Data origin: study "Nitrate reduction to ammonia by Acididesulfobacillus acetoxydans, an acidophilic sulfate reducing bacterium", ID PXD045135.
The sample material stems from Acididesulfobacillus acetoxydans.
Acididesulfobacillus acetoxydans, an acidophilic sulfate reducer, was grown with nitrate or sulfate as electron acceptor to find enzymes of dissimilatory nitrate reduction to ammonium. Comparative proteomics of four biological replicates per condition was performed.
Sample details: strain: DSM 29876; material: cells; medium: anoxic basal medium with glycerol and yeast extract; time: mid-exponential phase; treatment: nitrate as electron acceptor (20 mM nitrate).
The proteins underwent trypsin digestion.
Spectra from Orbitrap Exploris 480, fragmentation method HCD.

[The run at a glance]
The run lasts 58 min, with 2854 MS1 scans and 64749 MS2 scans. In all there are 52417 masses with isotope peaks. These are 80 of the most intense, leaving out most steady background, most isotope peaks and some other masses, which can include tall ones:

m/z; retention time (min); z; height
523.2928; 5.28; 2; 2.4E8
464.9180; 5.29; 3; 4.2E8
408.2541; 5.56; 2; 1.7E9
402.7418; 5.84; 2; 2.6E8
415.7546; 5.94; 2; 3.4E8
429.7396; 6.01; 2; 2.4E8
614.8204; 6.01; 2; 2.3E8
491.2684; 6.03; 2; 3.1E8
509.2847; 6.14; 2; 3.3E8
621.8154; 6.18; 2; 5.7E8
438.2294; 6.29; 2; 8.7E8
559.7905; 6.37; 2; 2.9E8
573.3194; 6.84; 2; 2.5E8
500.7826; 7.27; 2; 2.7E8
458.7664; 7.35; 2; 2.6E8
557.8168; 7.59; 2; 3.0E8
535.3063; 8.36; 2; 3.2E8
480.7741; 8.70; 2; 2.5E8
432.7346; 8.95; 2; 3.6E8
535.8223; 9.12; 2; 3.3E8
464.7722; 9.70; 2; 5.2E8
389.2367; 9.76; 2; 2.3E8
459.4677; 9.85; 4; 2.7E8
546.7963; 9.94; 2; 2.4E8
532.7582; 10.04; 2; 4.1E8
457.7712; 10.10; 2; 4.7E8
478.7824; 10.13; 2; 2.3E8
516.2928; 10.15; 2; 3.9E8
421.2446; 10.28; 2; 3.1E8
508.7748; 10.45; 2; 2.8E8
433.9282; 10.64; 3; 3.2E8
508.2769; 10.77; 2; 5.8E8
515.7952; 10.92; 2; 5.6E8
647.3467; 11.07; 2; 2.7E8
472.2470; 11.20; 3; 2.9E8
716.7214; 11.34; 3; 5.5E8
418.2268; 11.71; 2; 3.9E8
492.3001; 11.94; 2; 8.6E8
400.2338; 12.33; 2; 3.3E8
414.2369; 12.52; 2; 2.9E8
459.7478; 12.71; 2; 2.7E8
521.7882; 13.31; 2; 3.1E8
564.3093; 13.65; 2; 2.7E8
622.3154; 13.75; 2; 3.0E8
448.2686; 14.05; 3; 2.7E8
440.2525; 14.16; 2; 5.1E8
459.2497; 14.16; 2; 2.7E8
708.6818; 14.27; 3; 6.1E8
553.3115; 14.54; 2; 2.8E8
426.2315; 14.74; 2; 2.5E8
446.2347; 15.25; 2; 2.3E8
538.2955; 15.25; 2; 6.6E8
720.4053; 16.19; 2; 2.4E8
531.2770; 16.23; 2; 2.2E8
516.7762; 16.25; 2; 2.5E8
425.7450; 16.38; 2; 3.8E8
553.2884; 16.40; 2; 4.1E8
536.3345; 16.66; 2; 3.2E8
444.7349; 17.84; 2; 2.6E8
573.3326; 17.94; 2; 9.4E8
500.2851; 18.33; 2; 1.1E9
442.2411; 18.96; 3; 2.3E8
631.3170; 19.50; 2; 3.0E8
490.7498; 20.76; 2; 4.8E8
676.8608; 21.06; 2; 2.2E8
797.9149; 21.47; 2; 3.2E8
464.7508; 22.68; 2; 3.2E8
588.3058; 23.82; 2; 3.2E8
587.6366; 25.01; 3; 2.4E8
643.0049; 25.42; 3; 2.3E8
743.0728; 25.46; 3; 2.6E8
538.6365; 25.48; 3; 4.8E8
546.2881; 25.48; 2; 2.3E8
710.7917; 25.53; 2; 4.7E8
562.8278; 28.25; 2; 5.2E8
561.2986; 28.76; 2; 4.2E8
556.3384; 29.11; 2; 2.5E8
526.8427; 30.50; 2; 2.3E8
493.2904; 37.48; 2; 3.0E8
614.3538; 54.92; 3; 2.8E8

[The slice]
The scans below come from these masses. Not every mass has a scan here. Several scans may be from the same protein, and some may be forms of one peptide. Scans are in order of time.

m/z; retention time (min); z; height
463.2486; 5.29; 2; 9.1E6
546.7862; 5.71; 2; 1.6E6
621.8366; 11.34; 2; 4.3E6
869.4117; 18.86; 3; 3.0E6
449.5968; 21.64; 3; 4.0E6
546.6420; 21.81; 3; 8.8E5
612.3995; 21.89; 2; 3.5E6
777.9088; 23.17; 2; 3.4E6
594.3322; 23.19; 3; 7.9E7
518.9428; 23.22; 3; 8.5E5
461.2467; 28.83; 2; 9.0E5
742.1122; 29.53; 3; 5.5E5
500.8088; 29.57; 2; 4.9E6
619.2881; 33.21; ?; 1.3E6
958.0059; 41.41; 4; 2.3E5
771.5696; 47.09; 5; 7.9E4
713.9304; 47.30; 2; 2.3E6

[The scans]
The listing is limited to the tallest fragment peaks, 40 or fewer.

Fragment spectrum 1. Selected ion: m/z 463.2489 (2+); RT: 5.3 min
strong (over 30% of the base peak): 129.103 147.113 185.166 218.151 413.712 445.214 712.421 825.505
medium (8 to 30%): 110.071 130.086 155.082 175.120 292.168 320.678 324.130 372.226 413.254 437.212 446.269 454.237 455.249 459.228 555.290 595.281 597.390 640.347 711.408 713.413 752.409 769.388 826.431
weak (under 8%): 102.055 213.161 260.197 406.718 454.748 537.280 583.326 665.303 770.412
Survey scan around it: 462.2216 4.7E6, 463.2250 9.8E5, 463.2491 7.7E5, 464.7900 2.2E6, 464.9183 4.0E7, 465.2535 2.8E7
Best match: VGEGHSLAR
ID confidence: confident, 99%
Not ruled out: none found
Protein: Alpha,alpha-trehalose-phosphate synthase [UDP-forming] A (DEACI_1038, A0A8S0Y270)
Fragment ions: {"immonium E": 102.055, "immonium H": 110.071, "a2": 129.103, "y1": 175.120, "y5^2": 292.168, "y6^2": 320.678, "internal-EGH": 324.130, "y8^2": 413.712, "y4": 446.269, "p-H2O^2": 454.237, "y5": 583.326, "y6": 640.347, "y7": 769.388}

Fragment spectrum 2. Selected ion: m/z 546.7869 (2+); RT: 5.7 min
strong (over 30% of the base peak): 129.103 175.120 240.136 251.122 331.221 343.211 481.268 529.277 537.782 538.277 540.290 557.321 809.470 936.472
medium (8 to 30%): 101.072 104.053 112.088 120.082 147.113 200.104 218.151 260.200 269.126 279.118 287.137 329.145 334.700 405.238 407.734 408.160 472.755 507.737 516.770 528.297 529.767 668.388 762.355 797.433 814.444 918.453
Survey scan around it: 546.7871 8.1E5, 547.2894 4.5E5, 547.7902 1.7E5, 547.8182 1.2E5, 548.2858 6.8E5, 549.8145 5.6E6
Best match: MFEKPERR
ID confidence: confident, 99%
Not ruled out: none found
Protein: Stage III sporulation protein AG (DEACI_2498, A0A8S0WPS5)
Fragment ions: {"immonium M": 104.053, "immonium R-NH3": 112.088, "immonium F": 120.082, "y1": 175.120, "a2": 251.122, "b2": 279.118, "y2": 331.221, "y5-NH3^2": 334.700, "y5^2": 343.211, "y6^2": 407.734, "b3": 408.160, "y7-NH3^2": 472.755, "y7^2": 481.268, "p-H2O^2": 537.782, "p-NH3^2": 538.277, "y4-NH3": 540.290, "y4": 557.321, "y5-NH3": 668.388, "b6": 762.355, "y6-NH3": 797.433, "b7": 918.453}

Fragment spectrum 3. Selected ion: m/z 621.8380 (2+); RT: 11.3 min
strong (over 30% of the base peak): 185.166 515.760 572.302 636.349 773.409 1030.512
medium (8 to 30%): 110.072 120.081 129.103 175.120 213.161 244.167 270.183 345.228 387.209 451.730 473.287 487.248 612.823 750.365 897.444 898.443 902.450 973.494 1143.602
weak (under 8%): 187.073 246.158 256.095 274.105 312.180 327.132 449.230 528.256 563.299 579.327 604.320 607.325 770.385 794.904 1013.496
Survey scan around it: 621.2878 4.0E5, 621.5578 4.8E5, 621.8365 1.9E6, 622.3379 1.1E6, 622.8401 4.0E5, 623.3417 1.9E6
Best match: VLGAEHYQVAR
ID confidence: confident, 99%
Not ruled out: none found
Protein: ATP synthase subunit beta (atpD, A0A8S0XAE2)
Fragment ions: {"immonium H": 110.072, "y1": 175.120, "a2": 185.166, "b2": 213.161, "y2": 246.158, "b3": 270.183, "y3": 345.228, "y6^2": 387.209, "y7^2": 451.730, "y4": 473.287, "y8^2": 487.248, "y9^2": 515.760, "internal-HYQV": 528.256, "y10-H2O^2": 563.299, "y10^2": 572.302, "a6": 579.327, "b6": 607.325, "y5": 636.349, "b7": 770.385, "y6": 773.409, "b8": 898.443, "y7": 902.450, "y8": 973.494, "y9": 1030.512, "y10": 1143.602}

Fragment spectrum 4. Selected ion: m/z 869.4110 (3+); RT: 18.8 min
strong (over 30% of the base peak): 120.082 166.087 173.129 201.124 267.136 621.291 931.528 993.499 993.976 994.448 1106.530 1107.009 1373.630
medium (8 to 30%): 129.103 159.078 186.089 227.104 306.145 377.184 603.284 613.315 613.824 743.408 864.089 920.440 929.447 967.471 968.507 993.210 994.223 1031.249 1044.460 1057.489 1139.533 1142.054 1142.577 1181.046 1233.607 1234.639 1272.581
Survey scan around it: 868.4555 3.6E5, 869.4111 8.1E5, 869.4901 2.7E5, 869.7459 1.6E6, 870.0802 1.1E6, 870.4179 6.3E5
Best match: SLEPERSEESQTPQKMQPEAGTF
ID confidence: probable, 90%
Not ruled out: none found
Protein: Alpha,alpha-trehalose-phosphate synthase [UDP-forming] A (DEACI_1038, A0A8S0Y270)
Fragment ions: {"immonium F": 120.082, "internal-GT": 159.078, "y1": 166.087, "a2": 173.129, "b2": 201.124, "internal-EP": 227.104, "y2": 267.136, "y3-H2O": 306.145, "y4-H2O": 377.184, "y6-H2O": 603.284, "internal-PQKMQ": 613.315, "y6": 621.291, "b16-H2O^2": 920.440, "b16^2": 929.447, "b9": 1057.489, "b19^2": 1106.530, "b20^2": 1142.054, "y11": 1233.607, "b11": 1272.581, "b12": 1373.630}

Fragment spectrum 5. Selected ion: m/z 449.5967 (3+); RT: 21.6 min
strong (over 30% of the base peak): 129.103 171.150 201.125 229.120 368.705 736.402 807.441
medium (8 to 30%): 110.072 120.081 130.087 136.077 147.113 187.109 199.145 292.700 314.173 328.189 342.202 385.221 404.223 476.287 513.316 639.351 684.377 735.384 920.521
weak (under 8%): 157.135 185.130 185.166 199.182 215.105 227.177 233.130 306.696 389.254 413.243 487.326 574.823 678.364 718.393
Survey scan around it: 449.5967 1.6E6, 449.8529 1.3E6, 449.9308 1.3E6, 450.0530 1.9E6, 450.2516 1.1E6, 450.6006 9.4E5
Best match: VVDLLAPYSKGGK
ID confidence: confident, 99%
Not ruled out: none found
Protein: ATP synthase subunit beta (atpD, A0A8S0XAE2)
Fragment ions: {"y1-H2O": 129.103, "y1-NH3": 130.087, "immonium Y": 136.077, "y1": 147.113, "internal-LA-CO": 157.135, "a2": 171.150, "internal-LA": 185.130, "y2-NH3": 187.109, "b2": 199.145, "internal-LL-CO": 199.182, "internal-DL-CO": 201.125, "internal-VD": 215.105, "internal-LL": 227.177, "internal-DL": 229.120, "b3": 314.173, "internal-VDL": 328.189, "internal-DLL": 342.202, "y7^2": 368.705, "y4": 389.254, "y8^2": 404.223, "internal-DLLA": 413.243, "y5": 476.287, "y11^2": 574.823, "y6": 639.351, "y7-H2O": 718.393, "y7": 736.402, "y8": 807.441, "y9": 920.521}

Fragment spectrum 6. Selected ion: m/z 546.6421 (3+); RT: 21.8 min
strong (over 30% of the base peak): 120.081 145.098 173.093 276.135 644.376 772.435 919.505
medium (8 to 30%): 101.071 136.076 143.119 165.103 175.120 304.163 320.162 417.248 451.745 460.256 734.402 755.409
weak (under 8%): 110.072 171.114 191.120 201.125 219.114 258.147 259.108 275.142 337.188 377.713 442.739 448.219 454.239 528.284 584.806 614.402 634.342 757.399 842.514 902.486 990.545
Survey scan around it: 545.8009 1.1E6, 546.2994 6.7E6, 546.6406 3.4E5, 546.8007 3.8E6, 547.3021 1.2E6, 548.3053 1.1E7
Best match: GLSLVAEHGIWAKEK
ID confidence: likely, 65%
Not ruled out: LGFVEATIEYALRR [unlikely, 5%]
Protein: Alpha,alpha-trehalose-phosphate synthase [UDP-forming] A (DEACI_1038, A0A8S0Y270), if the peptide is right
Fragment ions (first sequence): {"immonium H": 110.072, "a2": 143.119, "b2": 171.114, "b3": 258.147, "y10^2": 584.806, "y11^2": 634.342, "y13^2": 734.402}
Likely co-fragmented peptide: TAFQVQLER, 2+, precursor 546.30. Ions: b2 173.093, y1 175.120, y2 304.163, b3 320.162, y3 417.248, b4 448.219, y5 644.376, y6 772.435, y7 919.505, y8 990.545

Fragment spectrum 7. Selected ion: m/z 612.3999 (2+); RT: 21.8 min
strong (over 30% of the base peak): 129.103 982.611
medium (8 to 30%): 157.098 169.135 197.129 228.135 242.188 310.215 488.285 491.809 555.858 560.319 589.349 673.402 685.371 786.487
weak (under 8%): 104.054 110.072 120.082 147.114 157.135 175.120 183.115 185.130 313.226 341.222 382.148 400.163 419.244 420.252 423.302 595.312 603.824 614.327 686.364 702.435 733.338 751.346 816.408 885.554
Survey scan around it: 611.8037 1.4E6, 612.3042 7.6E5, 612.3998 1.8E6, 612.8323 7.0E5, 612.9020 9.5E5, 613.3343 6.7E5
Best match: IKPVLLGLSQR
ID confidence: confident, 99%
Not ruled out: none found
Protein: Alpha,alpha-trehalose-phosphate synthase [UDP-forming] A (DEACI_1038, A0A8S0Y270)
Fragment ions: {"internal-PV-CO": 169.135, "y1": 175.120, "internal-PV": 197.129, "b2": 242.188, "internal-PVL": 310.215, "internal-PVLL": 423.302, "y9^2": 491.809, "y10^2": 555.858, "y5": 560.319, "y6": 673.402, "y7": 786.487, "y8": 885.554, "y9": 982.611}

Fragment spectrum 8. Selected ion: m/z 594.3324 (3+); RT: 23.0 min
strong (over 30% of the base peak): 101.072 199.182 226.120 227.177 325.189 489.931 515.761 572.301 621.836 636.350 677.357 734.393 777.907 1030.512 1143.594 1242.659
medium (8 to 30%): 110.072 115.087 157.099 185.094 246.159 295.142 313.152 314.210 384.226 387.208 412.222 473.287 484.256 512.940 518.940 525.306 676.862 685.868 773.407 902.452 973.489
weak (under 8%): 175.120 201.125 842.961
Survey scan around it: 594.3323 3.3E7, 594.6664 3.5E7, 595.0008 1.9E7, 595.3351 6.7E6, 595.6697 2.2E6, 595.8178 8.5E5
Relative to scan 3, this peptide measures about 538.31 Da heavier. Shared peaks include that scan's y6, y6^2, y7, y8, y9, y9^2, y10 and y10^2.
Best match: ILSPQVLGAEHYQVAR
ID confidence: confident, 99%
Not ruled out: none found
Protein: ATP synthase subunit beta (atpD, A0A8S0XAE2)
Fragment ions: {"immonium Q": 101.072, "immonium H": 110.072, "internal-SP-CO": 157.099, "y1": 175.120, "internal-SP": 185.094, "a2": 199.182, "internal-LS": 201.125, "internal-PQ": 226.120, "b2": 227.177, "y2": 246.159, "internal-SPQ-H2O": 295.142, "internal-SPQ": 313.152, "b3": 314.210, "internal-PQV": 325.189, "y6^2": 387.208, "internal-SPQV": 412.222, "y4": 473.287, "y13^3": 489.931, "y9^2": 515.761, "y14^3": 518.940, "y10^2": 572.301, "y11^2": 621.836, "y5": 636.350, "y12-H2O^2": 676.862, "y12-NH3^2": 677.357, "y12^2": 685.868, "y13^2": 734.393, "y6": 773.407, "y14^2": 777.907, "y7": 902.452, "y8": 973.489, "y9": 1030.512, "y10": 1143.594, "y11": 1242.659}

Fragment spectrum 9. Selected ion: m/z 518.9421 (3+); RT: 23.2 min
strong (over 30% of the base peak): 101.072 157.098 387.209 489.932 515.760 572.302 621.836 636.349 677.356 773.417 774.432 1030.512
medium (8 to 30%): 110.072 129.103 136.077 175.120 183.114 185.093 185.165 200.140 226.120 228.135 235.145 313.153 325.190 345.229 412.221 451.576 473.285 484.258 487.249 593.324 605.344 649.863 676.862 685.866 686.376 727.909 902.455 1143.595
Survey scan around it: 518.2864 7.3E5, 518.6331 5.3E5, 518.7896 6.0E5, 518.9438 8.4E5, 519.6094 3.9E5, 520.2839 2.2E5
Compared with scan 8, this peptide measures about 226.17 Da lighter. Shared peaks include that scan's y7, y9, y9^2, y10, y10^2, y11^2, y12^2 and y13^3.
Best match: SPQVLGAEHYQVAR
ID confidence: confident, 99%
Not ruled out: none found
Protein: ATP synthase subunit beta (atpD, A0A8S0XAE2)
Fragment ions: {"immonium Q": 101.072, "immonium H": 110.072, "immonium Y": 136.077, "a2": 157.098, "y1": 175.120, "b2": 185.093, "internal-QV-CO": 200.140, "internal-PQ": 226.120, "internal-QV": 228.135, "b3": 313.153, "internal-PQV": 325.190, "y3": 345.229, "y6^2": 387.209, "b4": 412.221, "y4": 473.285, "y8^2": 487.249, "y13^3": 489.932, "y9^2": 515.760, "y10^2": 572.302, "y11^2": 621.836, "y5": 636.349, "y12-H2O^2": 676.862, "y12-NH3^2": 677.356, "y12^2": 685.866, "y7": 902.455, "y9": 1030.512, "y10": 1143.595}

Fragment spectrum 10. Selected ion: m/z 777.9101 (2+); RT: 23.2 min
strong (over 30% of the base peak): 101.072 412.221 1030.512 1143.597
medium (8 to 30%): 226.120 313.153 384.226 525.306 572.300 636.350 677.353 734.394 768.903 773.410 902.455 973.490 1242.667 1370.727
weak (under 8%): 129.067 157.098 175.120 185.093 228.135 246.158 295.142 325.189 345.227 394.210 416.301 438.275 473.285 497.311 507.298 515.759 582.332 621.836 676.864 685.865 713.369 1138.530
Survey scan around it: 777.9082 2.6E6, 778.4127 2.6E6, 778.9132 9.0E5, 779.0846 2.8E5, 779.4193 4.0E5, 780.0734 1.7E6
Same neutral mass as scan 9, in a different charge state and at about the same time. Shared peaks include that scan's y5, y7, y9, y9^2, y10, y10^2, y11^2 and y12^2.
Best match: SPQVLGAEHYQVAR
ID confidence: confident, 99%
Not ruled out: none found
Protein: ATP synthase subunit beta (atpD, A0A8S0XAE2)
Fragment ions: {"immonium Q": 101.072, "internal-GA": 129.067, "a2": 157.098, "y1": 175.120, "b2": 185.093, "internal-PQ": 226.120, "internal-QV": 228.135, "y2": 246.158, "b3-H2O": 295.142, "b3": 313.153, "internal-PQV": 325.189, "y3": 345.227, "a4": 384.226, "b4-H2O": 394.210, "b4": 412.221, "internal-PQVL": 438.275, "y4": 473.285, "a5": 497.311, "b5-H2O": 507.298, "y9^2": 515.759, "b5": 525.306, "y10^2": 572.300, "b6": 582.332, "y11^2": 621.836, "y5": 636.350, "y12-H2O^2": 676.864, "y12-NH3^2": 677.353, "y12^2": 685.865, "y13^2": 734.394, "p-H2O^2": 768.903, "y6": 773.410, "y7": 902.455, "y8": 973.490, "y9": 1030.512, "y10": 1143.597, "y11": 1242.667, "y12": 1370.727}

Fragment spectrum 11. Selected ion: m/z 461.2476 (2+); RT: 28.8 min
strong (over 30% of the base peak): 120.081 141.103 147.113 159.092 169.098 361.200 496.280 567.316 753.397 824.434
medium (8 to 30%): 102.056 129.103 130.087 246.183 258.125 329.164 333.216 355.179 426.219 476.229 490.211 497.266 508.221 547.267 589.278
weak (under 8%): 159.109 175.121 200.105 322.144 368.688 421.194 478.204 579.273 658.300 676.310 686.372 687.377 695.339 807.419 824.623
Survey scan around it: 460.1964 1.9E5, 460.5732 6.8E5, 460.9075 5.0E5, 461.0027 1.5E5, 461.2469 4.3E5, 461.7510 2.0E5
Best match: PAWAYSVK
ID confidence: confident, 99%
Not ruled out: none found
Protein: Alpha,alpha-trehalose-phosphate synthase [UDP-forming] A (DEACI_1038, A0A8S0Y270)
Fragment ions: {"y1-H2O": 129.103, "y1-NH3": 130.087, "a2": 141.103, "y1": 147.113, "immonium W": 159.092, "b2": 169.098, "y2": 246.183, "internal-AW": 258.125, "internal-AYS": 322.144, "internal-AWA": 329.164, "y3": 333.216, "b3": 355.179, "y6-NH3^2": 368.688, "b4": 426.219, "y4": 496.280, "internal-WAYS": 508.221, "y5": 567.316, "b5": 589.278, "b6-H2O": 658.300, "b6": 676.310, "y6": 753.397, "y7": 824.434}

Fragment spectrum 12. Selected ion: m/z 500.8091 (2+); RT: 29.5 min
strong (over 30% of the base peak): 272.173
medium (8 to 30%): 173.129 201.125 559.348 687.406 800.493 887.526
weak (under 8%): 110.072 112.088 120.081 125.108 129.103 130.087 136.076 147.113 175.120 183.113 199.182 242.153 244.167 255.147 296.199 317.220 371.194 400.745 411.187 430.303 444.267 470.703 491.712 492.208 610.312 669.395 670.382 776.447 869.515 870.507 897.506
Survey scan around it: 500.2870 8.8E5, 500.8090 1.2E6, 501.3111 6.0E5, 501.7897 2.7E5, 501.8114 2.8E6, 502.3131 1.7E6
Best match: LSLQELGLK
ID confidence: confident, 99%
Not ruled out: none found
Protein: Stage III sporulation protein AG (DEACI_2498, A0A8S0WPS5)
Fragment ions: {"y1-H2O": 129.103, "y1-NH3": 130.087, "y1": 147.113, "a2": 173.129, "b2-H2O": 183.113, "b2": 201.125, "internal-LQ": 242.153, "b3-H2O": 296.199, "y3": 317.220, "internal-LQE": 371.194, "y7^2": 400.745, "y4": 430.303, "y8^2": 444.267, "y5": 559.348, "y6-H2O": 669.395, "y6-NH3": 670.382, "y6": 687.406, "y7": 800.493, "y8-H2O": 869.515, "y8": 887.526}

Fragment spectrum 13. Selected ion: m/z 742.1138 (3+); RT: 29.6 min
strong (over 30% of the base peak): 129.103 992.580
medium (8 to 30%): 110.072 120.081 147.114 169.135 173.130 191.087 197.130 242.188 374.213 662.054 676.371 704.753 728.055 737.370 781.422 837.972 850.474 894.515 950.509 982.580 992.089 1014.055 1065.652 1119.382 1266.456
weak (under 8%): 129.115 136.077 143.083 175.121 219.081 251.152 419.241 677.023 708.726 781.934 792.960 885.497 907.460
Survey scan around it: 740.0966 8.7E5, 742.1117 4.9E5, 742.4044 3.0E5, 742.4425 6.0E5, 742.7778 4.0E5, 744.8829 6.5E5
Best match: IKPVLLGLSQRLPGTFVEEK
ID confidence: possible, 60%
Not ruled out: none found
Protein: Alpha,alpha-trehalose-phosphate synthase [UDP-forming] A (DEACI_1038, A0A8S0Y270), if the peptide is right
Fragment ions: {"immonium F": 120.081, "y1-H2O": 129.103, "immonium R": 129.115, "y1": 147.114, "b2": 242.188, "y16-NH3^2": 885.497}

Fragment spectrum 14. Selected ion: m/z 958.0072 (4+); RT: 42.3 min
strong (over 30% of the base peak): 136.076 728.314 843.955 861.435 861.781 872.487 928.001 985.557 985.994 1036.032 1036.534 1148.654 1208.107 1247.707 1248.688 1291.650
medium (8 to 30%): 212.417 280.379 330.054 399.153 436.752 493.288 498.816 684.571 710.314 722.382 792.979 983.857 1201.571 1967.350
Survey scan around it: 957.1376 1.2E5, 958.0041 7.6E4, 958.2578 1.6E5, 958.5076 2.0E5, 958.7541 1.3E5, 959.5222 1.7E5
Best match: KGSITSVQAIYVPADDLTDPAPATAFSHLDATTVLSR
ID confidence: possible, 60%
Not ruled out: none found
Protein: ATP synthase subunit beta (atpD, A0A8S0XAE2), if the peptide is right
Fragment ions: {"immonium Y": 136.076, "internal-PADD": 399.153, "b9^2": 436.752, "b10^2": 493.288, "y16^2": 843.955, "y25^3": 861.435, "b9": 872.487, "y18^2": 928.001, "b10": 985.557, "y20^2": 1036.032, "b20^2": 1036.534, "b11": 1148.654, "b12": 1247.707, "y25^2": 1291.650}

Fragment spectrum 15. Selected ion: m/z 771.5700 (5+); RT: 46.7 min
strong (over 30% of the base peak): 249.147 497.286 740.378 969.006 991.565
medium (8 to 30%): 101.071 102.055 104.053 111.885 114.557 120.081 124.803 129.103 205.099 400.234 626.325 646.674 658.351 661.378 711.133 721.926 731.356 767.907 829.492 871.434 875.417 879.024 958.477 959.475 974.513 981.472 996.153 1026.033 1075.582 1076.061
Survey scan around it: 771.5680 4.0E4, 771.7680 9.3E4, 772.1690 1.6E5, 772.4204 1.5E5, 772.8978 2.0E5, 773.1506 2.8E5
Best match: TREGNDLWNEMKESGVIDKMSMVFGQMNEPPGAR
ID confidence: possible, 60%
Not ruled out: none found
Protein: ATP synthase subunit beta (atpD, A0A8S0XAE2), if the peptide is right
Fragment ions: {"immonium Q": 101.071, "immonium E": 102.055, "immonium M": 104.053, "immonium F": 120.081, "y5^2": 249.147, "y4": 400.234, "y5": 497.286, "y6": 626.325, "y7": 740.378, "y9-H2O": 981.472}

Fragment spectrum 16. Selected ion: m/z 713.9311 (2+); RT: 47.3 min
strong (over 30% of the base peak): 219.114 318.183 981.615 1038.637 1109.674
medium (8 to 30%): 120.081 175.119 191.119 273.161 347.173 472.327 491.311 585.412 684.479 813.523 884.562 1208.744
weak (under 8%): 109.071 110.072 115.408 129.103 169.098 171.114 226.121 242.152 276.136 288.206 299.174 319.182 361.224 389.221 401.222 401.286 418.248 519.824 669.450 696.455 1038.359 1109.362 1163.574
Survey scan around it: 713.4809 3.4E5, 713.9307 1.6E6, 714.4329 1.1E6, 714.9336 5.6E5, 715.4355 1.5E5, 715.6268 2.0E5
Best match: FAVAGPAEVLALLR
ID confidence: confident, 99%
Not ruled out: none found
Protein: Alpha,alpha-trehalose-phosphate synthase [UDP-forming] A (DEACI_1038, A0A8S0Y270)
Fragment ions: {"immonium F": 120.081, "internal-PA": 169.098, "internal-AV": 171.114, "y1": 175.119, "a2": 191.119, "b2": 219.114, "internal-AGP": 226.121, "internal-AVA": 242.152, "y2": 288.206, "internal-AVAG": 299.174, "b3": 318.183, "a4": 361.224, "b4": 389.221, "y3": 401.286, "y4": 472.327, "y9^2": 491.311, "y10^2": 519.824, "y5": 585.412, "y6": 684.479, "y7": 813.523, "y8": 884.562, "y9": 981.615, "y10": 1038.637, "y11": 1109.674, "y12": 1208.744}

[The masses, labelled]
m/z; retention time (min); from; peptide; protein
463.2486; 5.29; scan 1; VGEGHSLAR; Alpha,alpha-trehalose-phosphate synthase [UDP-forming] A (A0A8S0Y270)
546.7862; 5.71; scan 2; MFEKPERR; Stage III sporulation protein AG (A0A8S0WPS5)
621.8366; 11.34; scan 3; VLGAEHYQVAR; atpD
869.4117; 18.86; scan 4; SLEPERSEESQTPQKMQPEAGTF; Alpha,alpha-trehalose-phosphate synthase [UDP-forming] A (A0A8S0Y270)
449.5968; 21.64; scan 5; VVDLLAPYSKGGK; atpD
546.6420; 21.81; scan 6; GLSLVAEHGIWAKEK (uncertain); Alpha,alpha-trehalose-phosphate synthase [UDP-forming] A (A0A8S0Y270), if the peptide is right
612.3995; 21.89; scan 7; IKPVLLGLSQR; Alpha,alpha-trehalose-phosphate synthase [UDP-forming] A (A0A8S0Y270)
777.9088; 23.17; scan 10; SPQVLGAEHYQVAR; atpD
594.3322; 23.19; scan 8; ILSPQVLGAEHYQVAR; atpD
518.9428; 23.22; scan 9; SPQVLGAEHYQVAR; atpD
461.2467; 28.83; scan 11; PAWAYSVK; Alpha,alpha-trehalose-phosphate synthase [UDP-forming] A (A0A8S0Y270)
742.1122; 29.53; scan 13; IKPVLLGLSQRLPGTFVEEK (uncertain); Alpha,alpha-trehalose-phosphate synthase [UDP-forming] A (A0A8S0Y270), if the peptide is right
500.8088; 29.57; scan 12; LSLQELGLK; Stage III sporulation protein AG (A0A8S0WPS5)
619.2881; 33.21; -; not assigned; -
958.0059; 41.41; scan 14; KGSITSVQAIYVPADDLTDPAPATAFSHLDATTVLSR (uncertain); atpD, if the peptide is right
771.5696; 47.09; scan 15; TREGNDLWNEMKESGVIDKMSMVFGQMNEPPGAR (uncertain); atpD, if the peptide is right
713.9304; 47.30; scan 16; FAVAGPAEVLALLR; Alpha,alpha-trehalose-phosphate synthase [UDP-forming] A (A0A8S0Y270)

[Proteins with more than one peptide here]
- Scans 1, 4, 7, 11 and 16: 5 peptides of Alpha,alpha-trehalose-phosphate synthase [UDP-forming] A (DEACI_1038, A0A8S0Y270). These scans cover residues 606-616 and 712-765 of its 765 residues. Scans 6 and 13 may belong here too.
- Scans 2 and 12: 2 peptides of Stage III sporulation protein AG (DEACI_2498, A0A8S0WPS5). These scans cover residues 1-17 of its 269 residues.
- Scans 3, 5, 8, 9 and 10: 4 peptides of ATP synthase subunit beta (atpD, A0A8S0XAE2). These scans cover residues 135-147 and 347-362 of its 465 residues. Scans 14 and 15 may belong here too.